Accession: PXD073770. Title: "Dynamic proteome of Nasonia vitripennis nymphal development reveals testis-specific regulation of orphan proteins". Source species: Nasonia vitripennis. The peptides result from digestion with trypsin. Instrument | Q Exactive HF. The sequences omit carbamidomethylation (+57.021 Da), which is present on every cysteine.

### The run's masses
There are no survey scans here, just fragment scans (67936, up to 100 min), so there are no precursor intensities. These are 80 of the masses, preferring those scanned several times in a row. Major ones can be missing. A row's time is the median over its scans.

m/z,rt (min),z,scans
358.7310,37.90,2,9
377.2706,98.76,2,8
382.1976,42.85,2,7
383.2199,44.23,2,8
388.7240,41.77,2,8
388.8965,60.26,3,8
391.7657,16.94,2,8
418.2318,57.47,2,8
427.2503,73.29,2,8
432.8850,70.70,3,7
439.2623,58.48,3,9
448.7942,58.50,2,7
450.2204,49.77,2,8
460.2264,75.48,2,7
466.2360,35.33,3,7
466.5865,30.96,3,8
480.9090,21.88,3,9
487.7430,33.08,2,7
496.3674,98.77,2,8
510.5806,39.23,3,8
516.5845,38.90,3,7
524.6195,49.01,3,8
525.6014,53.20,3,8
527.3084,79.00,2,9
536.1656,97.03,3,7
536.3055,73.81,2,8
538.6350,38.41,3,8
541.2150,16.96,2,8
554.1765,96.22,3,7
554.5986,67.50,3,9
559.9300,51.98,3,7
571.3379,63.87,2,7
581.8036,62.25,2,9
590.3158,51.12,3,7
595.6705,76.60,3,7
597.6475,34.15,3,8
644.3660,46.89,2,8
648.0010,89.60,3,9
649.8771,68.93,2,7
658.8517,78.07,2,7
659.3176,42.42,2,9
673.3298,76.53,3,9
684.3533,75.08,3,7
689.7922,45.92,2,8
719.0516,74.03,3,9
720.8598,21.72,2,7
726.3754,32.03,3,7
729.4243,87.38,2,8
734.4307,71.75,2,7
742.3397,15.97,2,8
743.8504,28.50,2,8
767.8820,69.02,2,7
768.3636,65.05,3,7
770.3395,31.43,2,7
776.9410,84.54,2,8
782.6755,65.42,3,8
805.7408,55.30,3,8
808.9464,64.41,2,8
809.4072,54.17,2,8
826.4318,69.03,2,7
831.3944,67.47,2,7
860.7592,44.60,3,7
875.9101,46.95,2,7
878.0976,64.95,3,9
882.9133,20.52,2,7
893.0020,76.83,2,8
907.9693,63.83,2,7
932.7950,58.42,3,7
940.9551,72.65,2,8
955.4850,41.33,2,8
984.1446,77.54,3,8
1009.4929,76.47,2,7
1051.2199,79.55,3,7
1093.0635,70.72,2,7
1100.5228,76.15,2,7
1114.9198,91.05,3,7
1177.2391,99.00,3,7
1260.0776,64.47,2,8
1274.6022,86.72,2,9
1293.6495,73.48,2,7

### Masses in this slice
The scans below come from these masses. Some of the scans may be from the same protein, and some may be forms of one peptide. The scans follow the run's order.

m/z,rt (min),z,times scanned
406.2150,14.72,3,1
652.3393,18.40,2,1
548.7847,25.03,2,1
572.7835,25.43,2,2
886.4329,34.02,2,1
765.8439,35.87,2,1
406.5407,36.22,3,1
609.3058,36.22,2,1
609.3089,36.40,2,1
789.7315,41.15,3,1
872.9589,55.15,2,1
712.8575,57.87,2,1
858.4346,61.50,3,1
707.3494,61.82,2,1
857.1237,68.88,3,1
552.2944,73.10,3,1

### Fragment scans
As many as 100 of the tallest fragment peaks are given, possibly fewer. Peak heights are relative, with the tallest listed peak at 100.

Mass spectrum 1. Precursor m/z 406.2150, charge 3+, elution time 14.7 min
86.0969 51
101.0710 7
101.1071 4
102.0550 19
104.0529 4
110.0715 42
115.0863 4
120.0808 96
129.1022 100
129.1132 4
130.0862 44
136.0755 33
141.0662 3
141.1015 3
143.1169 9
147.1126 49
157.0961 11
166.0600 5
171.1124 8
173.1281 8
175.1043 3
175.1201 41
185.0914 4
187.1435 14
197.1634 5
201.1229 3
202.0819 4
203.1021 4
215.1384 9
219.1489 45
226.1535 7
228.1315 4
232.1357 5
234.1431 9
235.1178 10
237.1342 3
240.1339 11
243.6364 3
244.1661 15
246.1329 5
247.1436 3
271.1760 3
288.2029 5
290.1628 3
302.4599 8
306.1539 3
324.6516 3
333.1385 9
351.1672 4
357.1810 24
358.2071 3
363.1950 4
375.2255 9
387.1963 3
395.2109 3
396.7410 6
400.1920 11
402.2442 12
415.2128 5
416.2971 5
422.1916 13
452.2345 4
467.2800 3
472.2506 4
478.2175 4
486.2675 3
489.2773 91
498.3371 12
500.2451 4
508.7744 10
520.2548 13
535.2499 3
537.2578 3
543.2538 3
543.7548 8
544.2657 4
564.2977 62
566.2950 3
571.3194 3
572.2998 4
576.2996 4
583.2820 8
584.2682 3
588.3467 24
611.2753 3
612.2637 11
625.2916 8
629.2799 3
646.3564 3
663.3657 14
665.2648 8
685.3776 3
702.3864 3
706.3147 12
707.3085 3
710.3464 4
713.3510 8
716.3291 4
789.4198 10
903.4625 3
Explained peaks: 86.0969 Imm-L/I; 101.0710 a1; 101.1071 Imm-K; 102.0550 Imm-E; 120.0808 b2-H2O^2+; 129.1132 Imm-R; 175.1201 y1; 185.0914 b3-NH3^2+; 240.1339 b2-NH3; 271.1760 y2-NH3; 288.2029 y2; 358.2071 a3; 402.2442 y3; 472.2506 y4-NH3; 489.2773 y4; 500.2451 b4; 571.3194 y5-NH3; 588.3467 y5; 611.2753 b5-H2O; 612.2637 b5-NH3; 629.2799 b5; 710.3464 b6-H2O
Candidate peptides: {"QKENEVSNLR": 0.99}

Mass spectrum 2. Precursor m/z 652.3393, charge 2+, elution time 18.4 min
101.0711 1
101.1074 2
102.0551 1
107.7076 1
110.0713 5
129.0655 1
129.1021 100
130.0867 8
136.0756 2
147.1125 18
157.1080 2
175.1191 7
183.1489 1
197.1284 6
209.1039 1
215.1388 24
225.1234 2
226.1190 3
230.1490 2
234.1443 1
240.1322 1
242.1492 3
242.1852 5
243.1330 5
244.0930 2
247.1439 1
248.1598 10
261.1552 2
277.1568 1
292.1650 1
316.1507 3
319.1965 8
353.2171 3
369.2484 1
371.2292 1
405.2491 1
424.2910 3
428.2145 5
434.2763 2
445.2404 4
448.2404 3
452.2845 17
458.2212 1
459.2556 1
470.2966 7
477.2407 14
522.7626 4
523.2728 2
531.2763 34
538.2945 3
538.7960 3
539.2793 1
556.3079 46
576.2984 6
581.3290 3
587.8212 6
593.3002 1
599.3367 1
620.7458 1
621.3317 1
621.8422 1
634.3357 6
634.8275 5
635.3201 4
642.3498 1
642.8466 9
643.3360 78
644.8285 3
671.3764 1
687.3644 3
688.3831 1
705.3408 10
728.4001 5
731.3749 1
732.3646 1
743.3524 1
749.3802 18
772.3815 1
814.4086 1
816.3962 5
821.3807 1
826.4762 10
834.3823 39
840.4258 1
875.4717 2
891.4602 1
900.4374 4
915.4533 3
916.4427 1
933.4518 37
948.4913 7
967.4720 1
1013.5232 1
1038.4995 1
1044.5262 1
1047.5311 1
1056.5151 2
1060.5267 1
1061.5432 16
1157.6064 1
Explained peaks: 101.0711 Imm-Q; 101.1074 Imm-K; 102.0551 a1; 129.1021 y1-H2O; 130.0867 y1-NH3; 147.1125 y1; 215.1388 a2; 225.1234 b2-H2O; 230.1490 y2-H2O; 242.1852 IK internal; 243.1330 b2; 248.1598 y2; 319.1965 y3; 353.2171 b3-H2O; 371.2292 b3; 448.2404 y4; 452.2845 b4-H2O; 458.2212 y8-H2O^2+; 470.2966 b4; 522.7626 y9-NH3^2+; 531.2763 y9^2+; 576.2984 y5; 581.3290 b5-H2O; 587.8212 y10^2+; 599.3367 b5; 643.3360 precursor-H2O^2+; 705.3408 y6; 834.3823 y7; 933.4518 y8; 967.4720 b8-H2O; 1038.4995 b9-H2O; 1044.5262 y9-NH3; 1056.5151 b9; 1061.5432 y9; 1157.6064 y10-NH3
Candidate peptides: {"EIKVEEQEATK": 0.99}

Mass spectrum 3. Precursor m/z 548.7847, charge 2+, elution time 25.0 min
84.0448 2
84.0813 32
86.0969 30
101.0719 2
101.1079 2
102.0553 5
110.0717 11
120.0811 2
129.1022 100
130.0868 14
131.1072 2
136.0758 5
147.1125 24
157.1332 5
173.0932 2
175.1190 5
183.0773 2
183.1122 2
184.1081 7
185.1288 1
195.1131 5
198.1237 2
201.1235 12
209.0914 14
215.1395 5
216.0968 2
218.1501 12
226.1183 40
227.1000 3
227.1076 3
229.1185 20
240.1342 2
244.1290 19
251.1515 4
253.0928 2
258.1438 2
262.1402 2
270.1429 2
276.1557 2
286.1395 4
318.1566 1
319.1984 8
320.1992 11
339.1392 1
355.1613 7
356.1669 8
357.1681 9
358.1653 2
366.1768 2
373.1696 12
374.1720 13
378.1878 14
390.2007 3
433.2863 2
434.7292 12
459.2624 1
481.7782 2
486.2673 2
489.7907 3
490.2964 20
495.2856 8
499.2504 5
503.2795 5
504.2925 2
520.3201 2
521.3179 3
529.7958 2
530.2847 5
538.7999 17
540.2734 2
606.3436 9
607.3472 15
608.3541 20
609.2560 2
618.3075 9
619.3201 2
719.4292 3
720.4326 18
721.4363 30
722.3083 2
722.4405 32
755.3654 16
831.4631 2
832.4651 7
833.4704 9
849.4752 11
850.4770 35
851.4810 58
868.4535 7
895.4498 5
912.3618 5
Explained peaks: 84.0448 Imm-E-H2O; 84.0813 Imm-K-NH3; 86.0969 Imm-L/I; 101.0719 Imm-Q; 101.1079 Imm-K; 102.0553 Imm-E; 110.0717 Imm-H; 129.1022 y1-H2O; 130.0868 y1-NH3; 147.1125 y1; 201.1235 a2; 229.1185 b2; 240.1342 b4^2+; 244.1290 y2-H2O; 262.1402 y2; 366.1768 IHD internal; 373.1696 y3-NH3; 378.1878 y6^2+; 390.2007 y3; 434.7292 y7^2+; 499.2504 y8^2+; 503.2795 y4; 540.2734 precursor-NH3^2+; 618.3075 y5; 755.3654 y6; 868.4535 y7
Candidate peptides: {"VEIHDLQDK": 0.99}

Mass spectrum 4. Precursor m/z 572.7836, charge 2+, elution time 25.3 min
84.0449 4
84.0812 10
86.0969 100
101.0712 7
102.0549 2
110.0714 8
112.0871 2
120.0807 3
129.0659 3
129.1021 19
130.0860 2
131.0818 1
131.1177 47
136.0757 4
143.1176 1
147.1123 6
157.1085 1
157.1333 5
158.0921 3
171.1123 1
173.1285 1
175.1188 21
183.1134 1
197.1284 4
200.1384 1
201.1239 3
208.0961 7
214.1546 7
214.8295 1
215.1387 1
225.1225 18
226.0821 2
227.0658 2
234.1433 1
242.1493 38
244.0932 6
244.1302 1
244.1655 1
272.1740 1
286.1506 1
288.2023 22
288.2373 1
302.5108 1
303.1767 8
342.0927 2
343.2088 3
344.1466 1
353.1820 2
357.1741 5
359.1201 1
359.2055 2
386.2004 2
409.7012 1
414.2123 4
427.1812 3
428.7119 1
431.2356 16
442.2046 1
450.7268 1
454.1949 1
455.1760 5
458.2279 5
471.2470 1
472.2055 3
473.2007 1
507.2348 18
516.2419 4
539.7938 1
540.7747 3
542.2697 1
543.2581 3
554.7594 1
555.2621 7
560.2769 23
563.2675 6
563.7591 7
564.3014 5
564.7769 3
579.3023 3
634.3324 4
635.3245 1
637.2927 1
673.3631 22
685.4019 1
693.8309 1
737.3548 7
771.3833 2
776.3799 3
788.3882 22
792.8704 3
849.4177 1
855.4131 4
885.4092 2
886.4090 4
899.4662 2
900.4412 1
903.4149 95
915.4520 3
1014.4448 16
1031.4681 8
Explained peaks: 84.0449 Imm-E-H2O; 86.0969 Imm-L/I; 101.0712 Imm-Q; 102.0549 Imm-E; 112.0871 Imm-R-NH3; 157.1085 y1-H2O; 158.0921 y1-NH3; 175.1188 y1; 214.1546 a2; 225.1225 b2-NH3; 242.1493 b2; 244.0932 QD internal; 286.1506 y2-NH3; 303.1767 y2; 344.1466 DDL internal; 357.1741 b3; 359.1201 QDD internal; 414.2123 y3-NH3; 431.2356 y3; 454.1949 b4-H2O; 455.1760 b4-NH3; 472.2055 b4; 507.2348 y8-H2O^2+; 516.2419 y8^2+; 542.2697 y4-H2O; 560.2769 y4; 673.3631 y5; 788.3882 y6; 885.4092 y7-H2O; 903.4149 y7; 1014.4448 y8-NH3; 1031.4681 y8
Candidate peptides: {"LQDDLEQQR": 0.99}

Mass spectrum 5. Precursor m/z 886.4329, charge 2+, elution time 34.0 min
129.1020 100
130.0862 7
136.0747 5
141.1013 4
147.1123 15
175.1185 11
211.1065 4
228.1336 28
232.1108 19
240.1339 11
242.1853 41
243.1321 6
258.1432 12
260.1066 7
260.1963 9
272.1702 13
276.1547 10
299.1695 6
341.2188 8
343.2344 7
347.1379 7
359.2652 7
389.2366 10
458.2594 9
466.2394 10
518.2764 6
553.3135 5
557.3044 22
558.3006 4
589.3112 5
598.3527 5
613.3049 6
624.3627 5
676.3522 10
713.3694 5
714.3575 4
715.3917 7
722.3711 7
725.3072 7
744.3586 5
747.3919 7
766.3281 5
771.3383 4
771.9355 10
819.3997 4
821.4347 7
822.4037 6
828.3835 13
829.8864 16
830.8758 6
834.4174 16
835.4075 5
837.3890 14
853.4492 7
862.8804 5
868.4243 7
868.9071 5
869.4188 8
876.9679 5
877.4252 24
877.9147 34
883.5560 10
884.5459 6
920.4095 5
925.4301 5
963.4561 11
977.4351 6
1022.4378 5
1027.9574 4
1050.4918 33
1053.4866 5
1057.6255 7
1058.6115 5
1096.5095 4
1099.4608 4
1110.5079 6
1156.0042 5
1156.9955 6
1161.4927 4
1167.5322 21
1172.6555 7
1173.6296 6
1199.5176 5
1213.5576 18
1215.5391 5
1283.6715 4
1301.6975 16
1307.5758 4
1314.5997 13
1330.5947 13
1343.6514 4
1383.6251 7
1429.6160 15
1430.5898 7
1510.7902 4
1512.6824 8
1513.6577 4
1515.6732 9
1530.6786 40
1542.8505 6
Explained peaks: 129.1020 y1-H2O; 130.0862 y1-NH3; 136.0747 Imm-Y; 147.1123 y1; 242.1853 b2; 258.1432 y2-H2O; 276.1547 y2; 343.2344 b3; 389.2366 y3; 458.2594 b4; 518.2764 y4; 589.3112 y5; 676.3522 y6; 722.3711 b6; 747.3919 y7; 829.8864 y15^2+; 834.4174 y8; 877.4252 precursor-H2O^2+; 877.9147 precursor-NH3^2+; 963.4561 y9; 1050.4918 y10; 1096.5095 b10; 1213.5576 y11; 1314.5997 y12; 1383.6251 b13; 1429.6160 y13; 1512.6824 y14-H2O; 1513.6577 y14-NH3; 1530.6786 y14
Candidate peptides: {"LKTDTYSESASAELEK": 0.99}
Another precursor seems to contribute: VQLKEDSSPGKEIVLK [z=2] - 228.1336 b2; 260.1963 y2; 341.2188 b3; 359.2652 y3; 598.3527 b5; 883.5560 y8; 1057.6255 y10; 1172.6555 y11; 1301.6975 y12

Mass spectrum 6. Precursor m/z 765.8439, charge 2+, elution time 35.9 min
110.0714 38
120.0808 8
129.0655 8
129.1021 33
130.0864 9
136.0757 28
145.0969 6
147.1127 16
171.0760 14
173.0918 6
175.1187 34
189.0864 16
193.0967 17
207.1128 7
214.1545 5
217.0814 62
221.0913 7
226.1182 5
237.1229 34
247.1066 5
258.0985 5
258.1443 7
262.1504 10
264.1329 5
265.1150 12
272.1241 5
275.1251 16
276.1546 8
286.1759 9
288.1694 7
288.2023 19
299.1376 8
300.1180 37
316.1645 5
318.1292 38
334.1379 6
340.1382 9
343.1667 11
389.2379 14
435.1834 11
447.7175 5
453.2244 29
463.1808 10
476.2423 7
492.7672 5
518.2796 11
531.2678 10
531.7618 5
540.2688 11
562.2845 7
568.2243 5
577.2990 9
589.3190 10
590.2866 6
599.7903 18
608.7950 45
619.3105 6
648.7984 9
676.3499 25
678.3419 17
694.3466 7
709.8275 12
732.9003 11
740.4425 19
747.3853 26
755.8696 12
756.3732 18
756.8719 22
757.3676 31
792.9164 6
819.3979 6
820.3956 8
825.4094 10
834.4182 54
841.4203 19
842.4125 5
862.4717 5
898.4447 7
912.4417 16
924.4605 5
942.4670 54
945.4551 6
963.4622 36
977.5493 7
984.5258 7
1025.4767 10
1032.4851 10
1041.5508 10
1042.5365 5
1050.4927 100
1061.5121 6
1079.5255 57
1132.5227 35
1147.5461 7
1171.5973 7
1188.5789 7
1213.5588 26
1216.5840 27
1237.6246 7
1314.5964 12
Compared with scan 5, this peptide measures about 241.18 Da lighter. Recurring here: scan 5's y5, y6, y7, y8, y9, y10, y11 and y12. Moved by the same mass: that scan's b4 to 217.0814 (b2 here).
Explained peaks: 129.1021 y1-H2O; 130.0864 y1-NH3; 136.0757 Imm-Y; 147.1127 y1; 189.0864 a2; 217.0814 b2; 258.1443 y2-H2O; 276.1546 y2; 300.1180 b3-H2O; 318.1292 b3; 389.2379 y3; 463.1808 b4-H2O; 518.2796 y4; 568.2243 b5; 589.3190 y5; 648.7984 y12-H2O^2+; 676.3499 y6; 747.3853 y7; 834.4182 y8; 945.4551 y9-H2O; 963.4622 y9; 1032.4851 y10-H2O; 1050.4927 y10; 1213.5588 y11; 1314.5964 y12
Candidate peptides: {"TDTYSESASAELEK": 0.99}

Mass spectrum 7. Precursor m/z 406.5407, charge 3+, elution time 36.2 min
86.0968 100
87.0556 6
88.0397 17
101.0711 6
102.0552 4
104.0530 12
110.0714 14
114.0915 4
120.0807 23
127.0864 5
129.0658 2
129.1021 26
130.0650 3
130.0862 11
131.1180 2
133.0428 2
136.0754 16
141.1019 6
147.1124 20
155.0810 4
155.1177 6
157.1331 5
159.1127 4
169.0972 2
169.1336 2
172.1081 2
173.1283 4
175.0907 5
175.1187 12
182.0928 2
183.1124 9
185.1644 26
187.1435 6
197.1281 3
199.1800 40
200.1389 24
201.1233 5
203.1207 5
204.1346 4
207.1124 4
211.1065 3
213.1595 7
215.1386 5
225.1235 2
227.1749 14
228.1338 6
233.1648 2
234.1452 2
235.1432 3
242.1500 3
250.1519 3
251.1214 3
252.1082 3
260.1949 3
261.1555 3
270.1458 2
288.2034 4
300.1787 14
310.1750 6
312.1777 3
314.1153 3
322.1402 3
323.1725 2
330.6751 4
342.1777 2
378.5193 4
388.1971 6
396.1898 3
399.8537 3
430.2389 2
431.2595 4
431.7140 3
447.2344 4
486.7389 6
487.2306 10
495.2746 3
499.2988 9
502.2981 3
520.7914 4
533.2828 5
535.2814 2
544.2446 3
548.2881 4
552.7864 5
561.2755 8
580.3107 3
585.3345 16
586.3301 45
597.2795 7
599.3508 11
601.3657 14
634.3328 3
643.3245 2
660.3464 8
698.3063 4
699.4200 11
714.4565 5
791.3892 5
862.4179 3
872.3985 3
Explained peaks: 86.0968 Imm-L/I; 87.0556 a1; 101.0711 Imm-Q; 104.0530 Imm-M; 110.0714 Imm-H; 129.1021 y1-H2O; 130.0862 y1-NH3; 136.0754 Imm-Y; 147.1124 y1; 200.1389 a2; 211.1065 b2-NH3; 228.1338 b2; 310.1750 y2; 330.6751 y5^2+; 431.7140 y7^2+; 447.2344 y3; 487.2306 y8-NH3^2+; 544.2446 y4-NH3; 561.2755 y4; 643.3245 y5-NH3; 660.3464 y5; 791.3892 y6; 862.4179 y7
Candidate peptides: {"NLQAMVNHYK": 0.99}

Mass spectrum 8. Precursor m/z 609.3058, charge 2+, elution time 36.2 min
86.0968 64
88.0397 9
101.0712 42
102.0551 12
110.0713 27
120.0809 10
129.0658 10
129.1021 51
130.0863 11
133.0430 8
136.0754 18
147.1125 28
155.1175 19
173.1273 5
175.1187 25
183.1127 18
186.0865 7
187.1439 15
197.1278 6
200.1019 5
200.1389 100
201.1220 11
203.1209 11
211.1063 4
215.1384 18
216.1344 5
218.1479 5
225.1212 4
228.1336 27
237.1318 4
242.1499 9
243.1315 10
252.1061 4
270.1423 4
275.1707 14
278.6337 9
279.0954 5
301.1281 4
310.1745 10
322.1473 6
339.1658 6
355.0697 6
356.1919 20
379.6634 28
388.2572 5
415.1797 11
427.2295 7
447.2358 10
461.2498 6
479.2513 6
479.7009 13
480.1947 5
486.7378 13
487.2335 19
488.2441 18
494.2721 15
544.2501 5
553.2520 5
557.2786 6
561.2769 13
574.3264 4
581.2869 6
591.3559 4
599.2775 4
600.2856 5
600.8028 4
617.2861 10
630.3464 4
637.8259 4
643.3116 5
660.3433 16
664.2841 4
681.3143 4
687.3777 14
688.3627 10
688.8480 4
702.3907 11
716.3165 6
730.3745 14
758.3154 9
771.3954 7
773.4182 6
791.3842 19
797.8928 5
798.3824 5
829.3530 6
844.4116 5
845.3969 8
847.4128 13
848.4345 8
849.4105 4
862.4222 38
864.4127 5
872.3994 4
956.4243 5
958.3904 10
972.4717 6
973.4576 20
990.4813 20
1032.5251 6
The same neutral mass as scan 7, at another charge and at about the same time. Recurring here: that scan's b2, y1, y2, y3, y4, y5, y6 and y7.
Explained peaks: 86.0968 Imm-L/I; 101.0712 Imm-Q; 110.0713 Imm-H; 129.1021 y1-H2O; 130.0863 y1-NH3; 136.0754 Imm-Y; 147.1125 y1; 200.1019 QA internal; 200.1389 a2; 211.1063 b2-NH3; 228.1336 b2; 242.1499 LQ internal; 252.1061 NH internal; 301.1281 HY internal; 310.1745 y2; 339.1658 b3-NH3; 356.1919 b3; 427.2295 b4; 447.2358 y3; 487.2335 y8-NH3^2+; 544.2501 y4-NH3; 561.2769 y4; 660.3433 y5; 791.3842 y6; 845.3969 y7-NH3; 862.4222 y7; 973.4576 y8-NH3; 990.4813 y8
Candidate peptides: {"NLQAMVNHYK": 0.99}
Another precursor seems to contribute: EIVHLQAGQCGNQIGAK [z=3] - 218.1479 y2; 243.1315 b2; 275.1707 y3; 388.2572 y4; 687.3777 y7; 847.4128 y8

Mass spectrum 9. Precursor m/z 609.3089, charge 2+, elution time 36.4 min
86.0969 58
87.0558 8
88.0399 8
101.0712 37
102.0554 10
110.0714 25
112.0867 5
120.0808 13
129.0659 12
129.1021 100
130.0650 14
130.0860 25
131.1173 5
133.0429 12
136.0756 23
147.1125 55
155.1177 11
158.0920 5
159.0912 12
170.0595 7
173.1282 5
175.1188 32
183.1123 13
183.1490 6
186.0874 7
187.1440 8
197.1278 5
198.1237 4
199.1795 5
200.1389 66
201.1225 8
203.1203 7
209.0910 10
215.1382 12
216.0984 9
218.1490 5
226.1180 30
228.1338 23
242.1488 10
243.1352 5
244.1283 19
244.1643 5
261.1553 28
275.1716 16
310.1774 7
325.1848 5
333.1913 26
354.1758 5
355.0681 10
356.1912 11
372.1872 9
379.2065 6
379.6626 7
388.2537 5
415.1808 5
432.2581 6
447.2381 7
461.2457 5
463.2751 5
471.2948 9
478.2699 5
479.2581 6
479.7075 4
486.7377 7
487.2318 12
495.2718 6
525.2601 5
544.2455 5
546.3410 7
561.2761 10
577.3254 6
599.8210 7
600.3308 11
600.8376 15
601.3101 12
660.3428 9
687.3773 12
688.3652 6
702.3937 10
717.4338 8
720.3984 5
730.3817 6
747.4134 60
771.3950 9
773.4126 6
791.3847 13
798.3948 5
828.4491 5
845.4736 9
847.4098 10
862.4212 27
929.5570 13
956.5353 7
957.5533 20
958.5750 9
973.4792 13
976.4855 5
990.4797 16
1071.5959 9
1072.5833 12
The same neutral mass as scan 7, at another charge and at about the same time. The peaks in common include that scan's b2, y1, y2, y3, y4, y5, y6 and y7.
Explained peaks: 86.0969 Imm-L/I; 87.0558 a1; 101.0712 Imm-Q; 110.0714 Imm-H; 129.1021 y1-H2O; 130.0860 y1-NH3; 136.0756 Imm-Y; 147.1125 y1; 200.1389 a2; 228.1338 b2; 310.1774 y2; 356.1912 b3; 447.2381 y3; 487.2318 y8-NH3^2+; 544.2455 y4-NH3; 561.2761 y4; 660.3428 y5; 791.3847 y6; 862.4212 y7; 990.4797 y8
Candidate peptides: {"NLQAMVNHYK": 0.99}
Another precursor seems to contribute: EIVHLQAGQCGNQIGAK [z=3] - 218.1490 y2; 243.1352 b2; 275.1716 y3; 388.2537 y4; 479.2581 b4; 687.3773 y7; 720.3984 b6; 847.4098 y8

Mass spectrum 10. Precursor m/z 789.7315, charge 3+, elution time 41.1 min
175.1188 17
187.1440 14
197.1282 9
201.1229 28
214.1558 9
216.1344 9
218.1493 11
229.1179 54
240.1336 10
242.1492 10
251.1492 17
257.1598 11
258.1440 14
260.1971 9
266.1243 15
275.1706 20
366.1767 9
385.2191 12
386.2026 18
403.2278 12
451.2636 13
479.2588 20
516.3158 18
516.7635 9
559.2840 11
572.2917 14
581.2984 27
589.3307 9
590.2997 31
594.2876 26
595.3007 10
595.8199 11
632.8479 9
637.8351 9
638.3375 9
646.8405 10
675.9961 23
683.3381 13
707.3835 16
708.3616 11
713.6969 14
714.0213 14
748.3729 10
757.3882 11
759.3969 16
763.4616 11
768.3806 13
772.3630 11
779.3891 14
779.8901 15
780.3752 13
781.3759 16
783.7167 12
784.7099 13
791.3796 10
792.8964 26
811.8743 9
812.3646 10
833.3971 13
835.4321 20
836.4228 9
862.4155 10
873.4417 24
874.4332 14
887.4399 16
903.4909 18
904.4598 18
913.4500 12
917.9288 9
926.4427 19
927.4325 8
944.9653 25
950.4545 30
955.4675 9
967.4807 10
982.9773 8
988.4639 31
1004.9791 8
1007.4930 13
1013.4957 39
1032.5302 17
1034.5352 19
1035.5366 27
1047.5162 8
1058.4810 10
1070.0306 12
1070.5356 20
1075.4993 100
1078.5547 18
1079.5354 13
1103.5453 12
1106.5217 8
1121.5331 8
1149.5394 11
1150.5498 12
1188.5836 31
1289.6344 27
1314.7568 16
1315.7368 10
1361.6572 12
Compared with scan 3, the neutral mass is about 1270.62 Da heavier. Recurring here: that scan's b2 and b4^2+. Shifted by that mass, divided by the ion's charge: that scan's y6^2+ to 1013.4957 (y17^2+ here), y7^2+ to 1070.0306 (y18^2+ here).
Explained peaks: 201.1229 a2; 214.1558 LQ-CO internal; 229.1179 b2; 240.1336 b4^2+; 242.1492 LQ internal; 251.1492 IH internal; 257.1598 y2-H2O; 258.1440 y2-NH3; 275.1706 y2; 366.1767 IHD internal; 385.2191 y3-H2O; 386.2026 y3-NH3; 403.2278 y3; 451.2636 a4; 479.2588 b4; 516.3158 y4; 581.2984 b10-H2O^2+; 590.2997 b10^2+; 594.2876 b5; 637.8351 b11-H2O^2+; 638.3375 b11-NH3^2+; 646.8405 b11^2+; 675.9961 y17^3+; 707.3835 b6; 713.6969 y18^3+; 759.3969 y6; 783.7167 precursor-H2O^3+; 835.4321 b7; 873.4417 y7; 887.4399 y15^2+; 917.9288 b16-NH3^2+; 926.4427 b16^2+; 944.9653 y16^2+; 950.4545 b8; 982.9773 b17^2+; 988.4639 y8; 1004.9791 y17-NH3^2+; 1013.4957 y17^2+; 1058.4810 y9-NH3; 1070.0306 y18^2+; 1070.5356 y18^2+ iso1; 1075.4993 y9; 1078.5547 b9; 1188.5836 y10; 1289.6344 y11
Candidate peptides: {"VEIHDLQDKTISDNNELQQK": 0.99}

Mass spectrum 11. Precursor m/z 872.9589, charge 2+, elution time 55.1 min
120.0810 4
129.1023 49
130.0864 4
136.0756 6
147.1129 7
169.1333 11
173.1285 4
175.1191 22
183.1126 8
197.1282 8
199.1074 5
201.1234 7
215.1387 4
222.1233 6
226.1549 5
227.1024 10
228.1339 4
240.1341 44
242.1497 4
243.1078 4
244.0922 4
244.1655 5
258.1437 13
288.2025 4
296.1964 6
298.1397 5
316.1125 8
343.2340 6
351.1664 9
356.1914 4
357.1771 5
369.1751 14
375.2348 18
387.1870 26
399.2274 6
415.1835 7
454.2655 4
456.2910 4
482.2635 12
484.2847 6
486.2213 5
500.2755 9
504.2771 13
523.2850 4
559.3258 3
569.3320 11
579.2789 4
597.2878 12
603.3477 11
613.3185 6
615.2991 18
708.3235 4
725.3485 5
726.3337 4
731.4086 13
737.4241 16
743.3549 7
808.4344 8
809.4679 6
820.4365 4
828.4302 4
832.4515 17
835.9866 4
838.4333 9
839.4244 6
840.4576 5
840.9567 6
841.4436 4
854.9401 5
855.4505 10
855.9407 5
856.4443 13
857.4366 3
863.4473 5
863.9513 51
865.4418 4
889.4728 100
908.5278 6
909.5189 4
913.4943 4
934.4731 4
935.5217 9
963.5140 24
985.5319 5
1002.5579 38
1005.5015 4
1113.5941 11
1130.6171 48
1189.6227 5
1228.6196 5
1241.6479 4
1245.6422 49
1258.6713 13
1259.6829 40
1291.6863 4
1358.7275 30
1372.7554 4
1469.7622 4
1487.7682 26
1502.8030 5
Explained peaks: 173.1285 SL-CO internal; 175.1191 y1; 183.1126 SL-H2O internal; 201.1234 SL internal; 228.1339 QV internal; 240.1341 b2-H2O; 242.1497 QL internal; 244.0922 DQ internal; 258.1437 b2; 288.2025 y2; 357.1771 LDQ internal; 369.1751 b3-H2O; 375.2348 y3; 387.1870 b3; 482.2635 b4-H2O; 486.2213 ELDQ internal; 500.2755 b4; 504.2771 y4; 597.2878 b5-H2O; 603.3477 y5; 615.2991 b5; 725.3485 b6-H2O; 726.3337 b6-NH3; 731.4086 y6; 743.3549 b6; 808.4344 y14^2+; 832.4515 y7; 838.4333 b7-H2O; 856.4443 b7; 863.9513 precursor-H2O^2+; 889.4728 y8; 985.5319 y9-NH3; 1002.5579 y9; 1113.5941 y10-NH3; 1130.6171 y10; 1228.6196 y11-NH3; 1241.6479 b11; 1245.6422 y11; 1358.7275 y12; 1469.7622 y13-H2O; 1487.7682 y13
Candidate peptides: {"EKELDQLGTQVESLR": 0.99}

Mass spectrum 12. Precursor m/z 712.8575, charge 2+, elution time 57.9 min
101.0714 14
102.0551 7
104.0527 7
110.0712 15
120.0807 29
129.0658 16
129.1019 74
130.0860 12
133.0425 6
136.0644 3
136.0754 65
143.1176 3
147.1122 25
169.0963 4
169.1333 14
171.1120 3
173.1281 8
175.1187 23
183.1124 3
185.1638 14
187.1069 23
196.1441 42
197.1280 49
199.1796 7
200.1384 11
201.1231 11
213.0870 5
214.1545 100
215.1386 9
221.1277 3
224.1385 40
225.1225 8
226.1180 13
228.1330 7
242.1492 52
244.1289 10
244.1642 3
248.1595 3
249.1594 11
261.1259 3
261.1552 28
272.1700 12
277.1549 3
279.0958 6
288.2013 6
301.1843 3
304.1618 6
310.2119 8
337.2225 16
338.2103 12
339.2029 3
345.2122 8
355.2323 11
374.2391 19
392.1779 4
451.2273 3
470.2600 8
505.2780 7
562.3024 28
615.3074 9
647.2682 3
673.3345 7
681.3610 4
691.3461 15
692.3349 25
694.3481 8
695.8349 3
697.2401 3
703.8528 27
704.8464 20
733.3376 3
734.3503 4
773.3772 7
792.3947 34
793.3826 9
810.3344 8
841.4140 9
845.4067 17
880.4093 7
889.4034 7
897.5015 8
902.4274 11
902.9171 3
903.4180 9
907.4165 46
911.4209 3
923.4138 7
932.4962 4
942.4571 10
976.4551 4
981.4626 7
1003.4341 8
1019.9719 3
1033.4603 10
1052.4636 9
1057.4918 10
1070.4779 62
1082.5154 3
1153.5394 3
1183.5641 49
Explained peaks: 101.0714 a1; 102.0551 Imm-E; 104.0527 Imm-M; 129.1019 y1-H2O; 130.0860 y1-NH3; 136.0754 Imm-Y; 147.1122 y1; 200.1384 LN-CO internal; 214.1545 a2; 224.1385 b2-H2O; 225.1225 b2-NH3; 228.1330 LN internal; 242.1492 b2; 244.1289 y2-NH3; 249.1594 IY-CO internal; 261.1552 y2; 277.1549 IY internal; 279.0958 YD internal; 337.2225 b3-H2O; 338.2103 b3-NH3; 355.2323 b3; 374.2391 y3; 392.1779 IYD internal; 505.2780 y4; 562.3024 y5; 615.3074 b5-H2O; 673.3345 y6-H2O; 691.3461 y6; 703.8528 precursor-H2O^2+; 792.3947 y7; 845.4067 b7-H2O; 889.4034 y8-H2O; 902.4274 b8-H2O; 907.4165 y8; 1033.4603 b9-H2O; 1052.4636 y9-H2O; 1070.4779 y9; 1183.5641 y10
Candidate peptides: {"QIIYDTEGMLNK": 0.99}

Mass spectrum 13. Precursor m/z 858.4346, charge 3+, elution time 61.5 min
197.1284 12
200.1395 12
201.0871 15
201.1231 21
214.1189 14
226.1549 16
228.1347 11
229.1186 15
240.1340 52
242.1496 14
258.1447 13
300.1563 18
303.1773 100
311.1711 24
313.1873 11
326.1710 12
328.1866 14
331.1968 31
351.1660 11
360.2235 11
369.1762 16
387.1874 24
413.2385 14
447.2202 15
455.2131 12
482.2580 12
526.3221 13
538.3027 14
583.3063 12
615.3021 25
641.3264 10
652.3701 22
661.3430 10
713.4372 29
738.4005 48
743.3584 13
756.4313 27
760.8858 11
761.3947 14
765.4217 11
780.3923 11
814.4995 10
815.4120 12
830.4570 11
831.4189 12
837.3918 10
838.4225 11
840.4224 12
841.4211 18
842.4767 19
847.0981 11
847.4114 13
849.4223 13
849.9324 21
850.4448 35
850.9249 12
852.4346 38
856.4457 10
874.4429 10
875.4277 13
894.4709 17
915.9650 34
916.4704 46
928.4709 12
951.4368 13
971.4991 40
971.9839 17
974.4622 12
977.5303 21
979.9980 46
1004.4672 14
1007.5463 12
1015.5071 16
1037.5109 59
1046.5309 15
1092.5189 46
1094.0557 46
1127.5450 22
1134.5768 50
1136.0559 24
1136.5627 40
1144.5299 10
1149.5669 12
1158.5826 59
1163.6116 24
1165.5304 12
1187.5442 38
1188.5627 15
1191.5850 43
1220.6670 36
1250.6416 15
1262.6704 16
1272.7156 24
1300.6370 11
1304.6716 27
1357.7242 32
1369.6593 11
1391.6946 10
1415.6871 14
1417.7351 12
Compared with scan 11, this peptide measures about 828.38 Da heavier. Shared peaks include scan 11's b2, b3, b5, b6 and b7.
Explained peaks: 240.1340 b2-H2O; 258.1447 b2; 303.1773 y2; 369.1762 b3-H2O; 387.1874 b3; 482.2580 b4-H2O; 615.3021 b5; 743.3584 b6; 780.3923 y13^2+; 815.4120 y21^3+; 838.4225 b7-H2O; 850.9249 y15-NH3^2+; 852.4346 precursor-H2O^3+; 856.4457 b7; 915.9650 y16^2+; 916.4704 y16^2+ iso1; 971.9839 b17^2+; 979.9980 y17^2+; 1037.5109 y18^2+; 1094.0557 y19^2+; 1127.5450 b20-NH3^2+; 1136.0559 b20^2+; 1136.5627 b20^2+ iso1; 1149.5669 y20-H2O^2+; 1158.5826 y20^2+; 1191.5850 b21-NH3^2+
Candidate peptides: {"EKELDQLGTQVESLRSEVNDQR": 0.90}

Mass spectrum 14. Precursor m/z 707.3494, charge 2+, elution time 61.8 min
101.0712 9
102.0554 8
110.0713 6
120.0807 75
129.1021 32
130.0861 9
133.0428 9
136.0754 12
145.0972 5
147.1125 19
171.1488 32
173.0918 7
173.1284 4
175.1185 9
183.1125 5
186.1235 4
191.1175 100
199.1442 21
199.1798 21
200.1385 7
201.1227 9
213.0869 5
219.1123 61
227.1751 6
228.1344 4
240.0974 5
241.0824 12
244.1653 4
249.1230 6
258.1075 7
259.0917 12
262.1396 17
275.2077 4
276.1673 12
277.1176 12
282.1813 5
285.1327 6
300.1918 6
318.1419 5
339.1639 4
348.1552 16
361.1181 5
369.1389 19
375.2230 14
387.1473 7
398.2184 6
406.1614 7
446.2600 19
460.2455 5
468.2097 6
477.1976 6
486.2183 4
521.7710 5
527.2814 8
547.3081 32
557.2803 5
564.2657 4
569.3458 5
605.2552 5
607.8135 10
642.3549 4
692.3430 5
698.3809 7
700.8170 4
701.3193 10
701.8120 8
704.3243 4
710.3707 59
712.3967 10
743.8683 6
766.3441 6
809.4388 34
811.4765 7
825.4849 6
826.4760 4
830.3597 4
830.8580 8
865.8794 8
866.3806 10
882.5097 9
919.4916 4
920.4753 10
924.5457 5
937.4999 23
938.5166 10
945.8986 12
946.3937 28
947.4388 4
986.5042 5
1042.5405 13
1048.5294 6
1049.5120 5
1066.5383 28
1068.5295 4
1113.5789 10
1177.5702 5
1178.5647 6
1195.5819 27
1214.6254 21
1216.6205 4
Explained peaks: 101.0712 Imm-Q; 102.0554 Imm-E; 120.0807 Imm-F; 129.1021 y1-H2O; 130.0861 y1-NH3; 136.0754 Imm-Y; 145.0972 TA-CO internal; 147.1125 y1; 173.0918 TA internal; 191.1175 a2; 200.1385 QV-CO internal; 219.1123 b2; 228.1344 QV internal; 240.0974 EQ-H2O internal; 241.0824 EE-H2O internal; 249.1230 FE-CO internal; 258.1075 EQ internal; 259.0917 EE internal; 262.1396 y2; 277.1176 FE internal; 348.1552 b3; 369.1389 EEQ-H2O internal; 375.2230 y3; 387.1473 EEQ internal; 406.1614 FEE internal; 446.2600 y4; 460.2455 y8-H2O^2+; 477.1976 b4; 486.2183 EEQV internal; 547.3081 y5; 605.2552 b5; 704.3243 b6; 710.3707 y6; 809.4388 y7; 919.4916 y8-H2O; 920.4753 y8-NH3; 937.4999 y8; 1048.5294 y9-H2O; 1049.5120 y9-NH3; 1066.5383 y9; 1177.5702 y10-H2O; 1178.5647 y10-NH3; 1195.5819 y10
Candidate peptides: {"AFEEQVYTALDK": 0.99}

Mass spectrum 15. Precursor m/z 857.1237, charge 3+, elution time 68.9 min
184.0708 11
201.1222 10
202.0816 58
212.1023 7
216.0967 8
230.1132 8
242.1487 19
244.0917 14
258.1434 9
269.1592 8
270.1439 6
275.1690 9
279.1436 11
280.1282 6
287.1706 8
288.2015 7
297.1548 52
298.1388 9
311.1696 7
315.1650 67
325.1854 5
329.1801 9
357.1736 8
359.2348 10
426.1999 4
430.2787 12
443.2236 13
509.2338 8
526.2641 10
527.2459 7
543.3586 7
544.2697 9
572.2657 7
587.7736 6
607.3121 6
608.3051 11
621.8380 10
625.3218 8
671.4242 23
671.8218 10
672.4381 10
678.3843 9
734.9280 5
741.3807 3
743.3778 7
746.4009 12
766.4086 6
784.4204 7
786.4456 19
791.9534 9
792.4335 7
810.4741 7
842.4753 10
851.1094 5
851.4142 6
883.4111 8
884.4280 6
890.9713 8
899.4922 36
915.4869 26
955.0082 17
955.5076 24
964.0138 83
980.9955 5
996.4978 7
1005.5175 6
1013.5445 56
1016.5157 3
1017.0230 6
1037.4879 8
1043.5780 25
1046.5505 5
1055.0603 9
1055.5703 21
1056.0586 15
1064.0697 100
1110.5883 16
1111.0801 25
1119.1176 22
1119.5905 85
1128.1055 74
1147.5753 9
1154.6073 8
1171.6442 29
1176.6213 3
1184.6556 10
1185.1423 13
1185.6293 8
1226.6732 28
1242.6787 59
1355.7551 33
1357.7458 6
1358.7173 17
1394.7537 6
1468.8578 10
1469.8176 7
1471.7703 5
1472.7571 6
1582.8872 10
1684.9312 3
Explained peaks: 184.0708 b2-H2O; 201.1222 SI internal; 202.0816 b2; 212.1023 QT-H2O internal; 216.0967 NT internal; 230.1132 QT internal; 242.1487 IQ internal; 244.0917 EN internal; 258.1434 KE internal; 287.1706 a3; 288.2015 y2; 297.1548 b3-H2O; 298.1388 b3-NH3; 311.1696 SIQ-H2O internal; 315.1650 b3; 329.1801 SIQ internal; 357.1736 DQL internal; 359.2348 y3; 426.1999 b4-NH3; 430.2787 y4; 443.2236 b4; 526.2641 b5-H2O; 527.2459 b5-NH3; 543.3586 y5; 544.2697 b5; 621.8380 y11^2+; 625.3218 b6-H2O; 671.4242 y6; 678.3843 y12^2+; 734.9280 y13^2+; 786.4456 y7; 791.9534 y14^2+; 842.4753 y15^2+; 851.1094 precursor-H2O^3+; 890.9713 y16-NH3^2+; 899.4922 y16^2+; 915.4869 y8; 955.0082 y17-H2O^2+; 955.5076 y17-NH3^2+; 964.0138 y17^2+; 1013.5445 y18^2+; 1043.5780 y9; 1055.0603 y19-H2O^2+; 1055.5703 y19-NH3^2+; 1064.0697 y19^2+; 1119.5905 y20-NH3^2+; 1128.1055 y20^2+; 1154.6073 y10-NH3; 1171.6442 y10; 1184.6556 y21^2+; 1242.6787 y11; 1355.7551 y12; 1468.8578 y13; 1582.8872 y14
Candidate peptides: {"NSIQTVENTNLLAQKEDQLAALR": 0.99}

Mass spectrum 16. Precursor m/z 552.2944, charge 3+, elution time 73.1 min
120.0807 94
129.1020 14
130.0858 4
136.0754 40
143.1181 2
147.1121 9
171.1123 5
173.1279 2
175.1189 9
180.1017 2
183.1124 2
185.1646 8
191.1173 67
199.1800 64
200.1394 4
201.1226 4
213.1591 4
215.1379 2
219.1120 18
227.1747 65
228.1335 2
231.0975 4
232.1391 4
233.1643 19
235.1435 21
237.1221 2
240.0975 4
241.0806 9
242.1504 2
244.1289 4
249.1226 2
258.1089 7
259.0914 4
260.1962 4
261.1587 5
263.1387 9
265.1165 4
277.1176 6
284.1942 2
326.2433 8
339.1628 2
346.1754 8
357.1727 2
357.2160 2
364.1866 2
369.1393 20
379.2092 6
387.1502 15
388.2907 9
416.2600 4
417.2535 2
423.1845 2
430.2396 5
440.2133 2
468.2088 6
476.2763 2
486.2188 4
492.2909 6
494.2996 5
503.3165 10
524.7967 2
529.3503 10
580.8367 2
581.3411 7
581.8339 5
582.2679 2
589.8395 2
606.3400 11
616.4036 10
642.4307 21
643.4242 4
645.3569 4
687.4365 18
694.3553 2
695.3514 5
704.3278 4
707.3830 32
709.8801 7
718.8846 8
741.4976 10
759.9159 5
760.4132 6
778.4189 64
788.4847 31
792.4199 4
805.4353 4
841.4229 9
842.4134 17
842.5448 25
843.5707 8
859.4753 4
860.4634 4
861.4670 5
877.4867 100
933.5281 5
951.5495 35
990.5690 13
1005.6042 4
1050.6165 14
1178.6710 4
Relative to scan 14, the neutral mass is about 241.18 Da heavier. Shared peaks include scan 14's b2, b6 and y1. Shifted by that mass: scan 14's y2 to 503.3165 (y4 here), y3 to 616.4036 (y5 here), y4 to 687.4365 (y6 here), y5 to 788.4847 (y7 here), y6 to 951.5495 (y8 here).
Explained peaks: 120.0807 Imm-F; 129.1020 y1-H2O; 130.0858 y1-NH3; 136.0754 Imm-Y; 147.1121 y1; 191.1173 a2; 219.1120 b2; 260.1962 y2; 339.1628 EQV-H2O internal; 346.1754 VYT-H2O internal; 357.1727 EQV internal; 364.1866 VYT internal; 369.1393 EEQ-H2O internal; 387.1502 EEQ internal; 388.2907 y3; 476.2763 y8^2+; 486.2188 EEQV internal; 503.3165 y4; 580.8367 y10-H2O^2+; 589.8395 y10^2+; 616.4036 y5; 645.3569 y11-H2O^2+; 687.4365 y6; 704.3278 b6; 709.8801 y12-H2O^2+; 718.8846 y12^2+; 788.4847 y7; 792.4199 y13^2+; 933.5281 y8-H2O; 951.5495 y8; 1050.6165 y9; 1178.6710 y10
Candidate peptides: {"AFEEQVYTALDKLK": 0.99}
Another precursor seems to contribute: ILVATNLFGR [z=2] - 175.1189 y1; 227.1747 b2; 232.1391 y2; 326.2433 b3; 379.2092 y3; 492.2909 y4; 707.3830 y6; 778.4189 y7; 877.4867 y8; 990.5690 y9

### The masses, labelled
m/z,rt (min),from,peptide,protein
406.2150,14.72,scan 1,QKENEVSNLR,Kinectin (A0A7M7LV56)
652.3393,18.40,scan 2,EIKVEEQEATK,Kinectin (A0A7M7LV56)
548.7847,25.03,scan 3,VEIHDLQDK,Kinectin (A0A7M7LV56)
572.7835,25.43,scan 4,LQDDLEQQR,Kinectin (A0A7M7LV56)
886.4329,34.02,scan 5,LKTDTYSESASAELEK,Kinectin (A0A7M7LV56)
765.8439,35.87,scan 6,TDTYSESASAELEK,Kinectin (A0A7M7LV56)
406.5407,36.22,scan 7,NLQAMVNHYK,Kinectin (A0A7M7LV56)
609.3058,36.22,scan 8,NLQAMVNHYK,Kinectin (A0A7M7LV56)
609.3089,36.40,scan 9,NLQAMVNHYK,Kinectin (A0A7M7LV56)
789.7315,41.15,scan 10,VEIHDLQDKTISDNNELQQK,Kinectin (A0A7M7LV56)
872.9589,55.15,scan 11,EKELDQLGTQVESLR,Kinectin (A0A7M7LV56)
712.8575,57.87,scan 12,QIIYDTEGMLNK,Kinectin (A0A7M7LV56)
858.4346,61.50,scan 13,EKELDQLGTQVESLRSEVNDQR,Kinectin (A0A7M7LV56)
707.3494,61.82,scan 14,AFEEQVYTALDK,Kinectin (A0A7M7LV56)
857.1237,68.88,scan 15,NSIQTVENTNLLAQKEDQLAALR,Kinectin (A0A7M7LV56)
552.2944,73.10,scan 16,AFEEQVYTALDKLK,Kinectin (A0A7M7LV56)

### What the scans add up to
- Scans 1, 2, 3, 4, 5, 6, 7, 8, 9, 10, 11, 12, 13, 14, 15 and 16: 14 peptides of Kinectin (A0A7M7LV56). These scans cover residues 789-811, 818-839, 845-853, 892-902, 925-952, 956-977 and 995-1024 of its 1233 residues.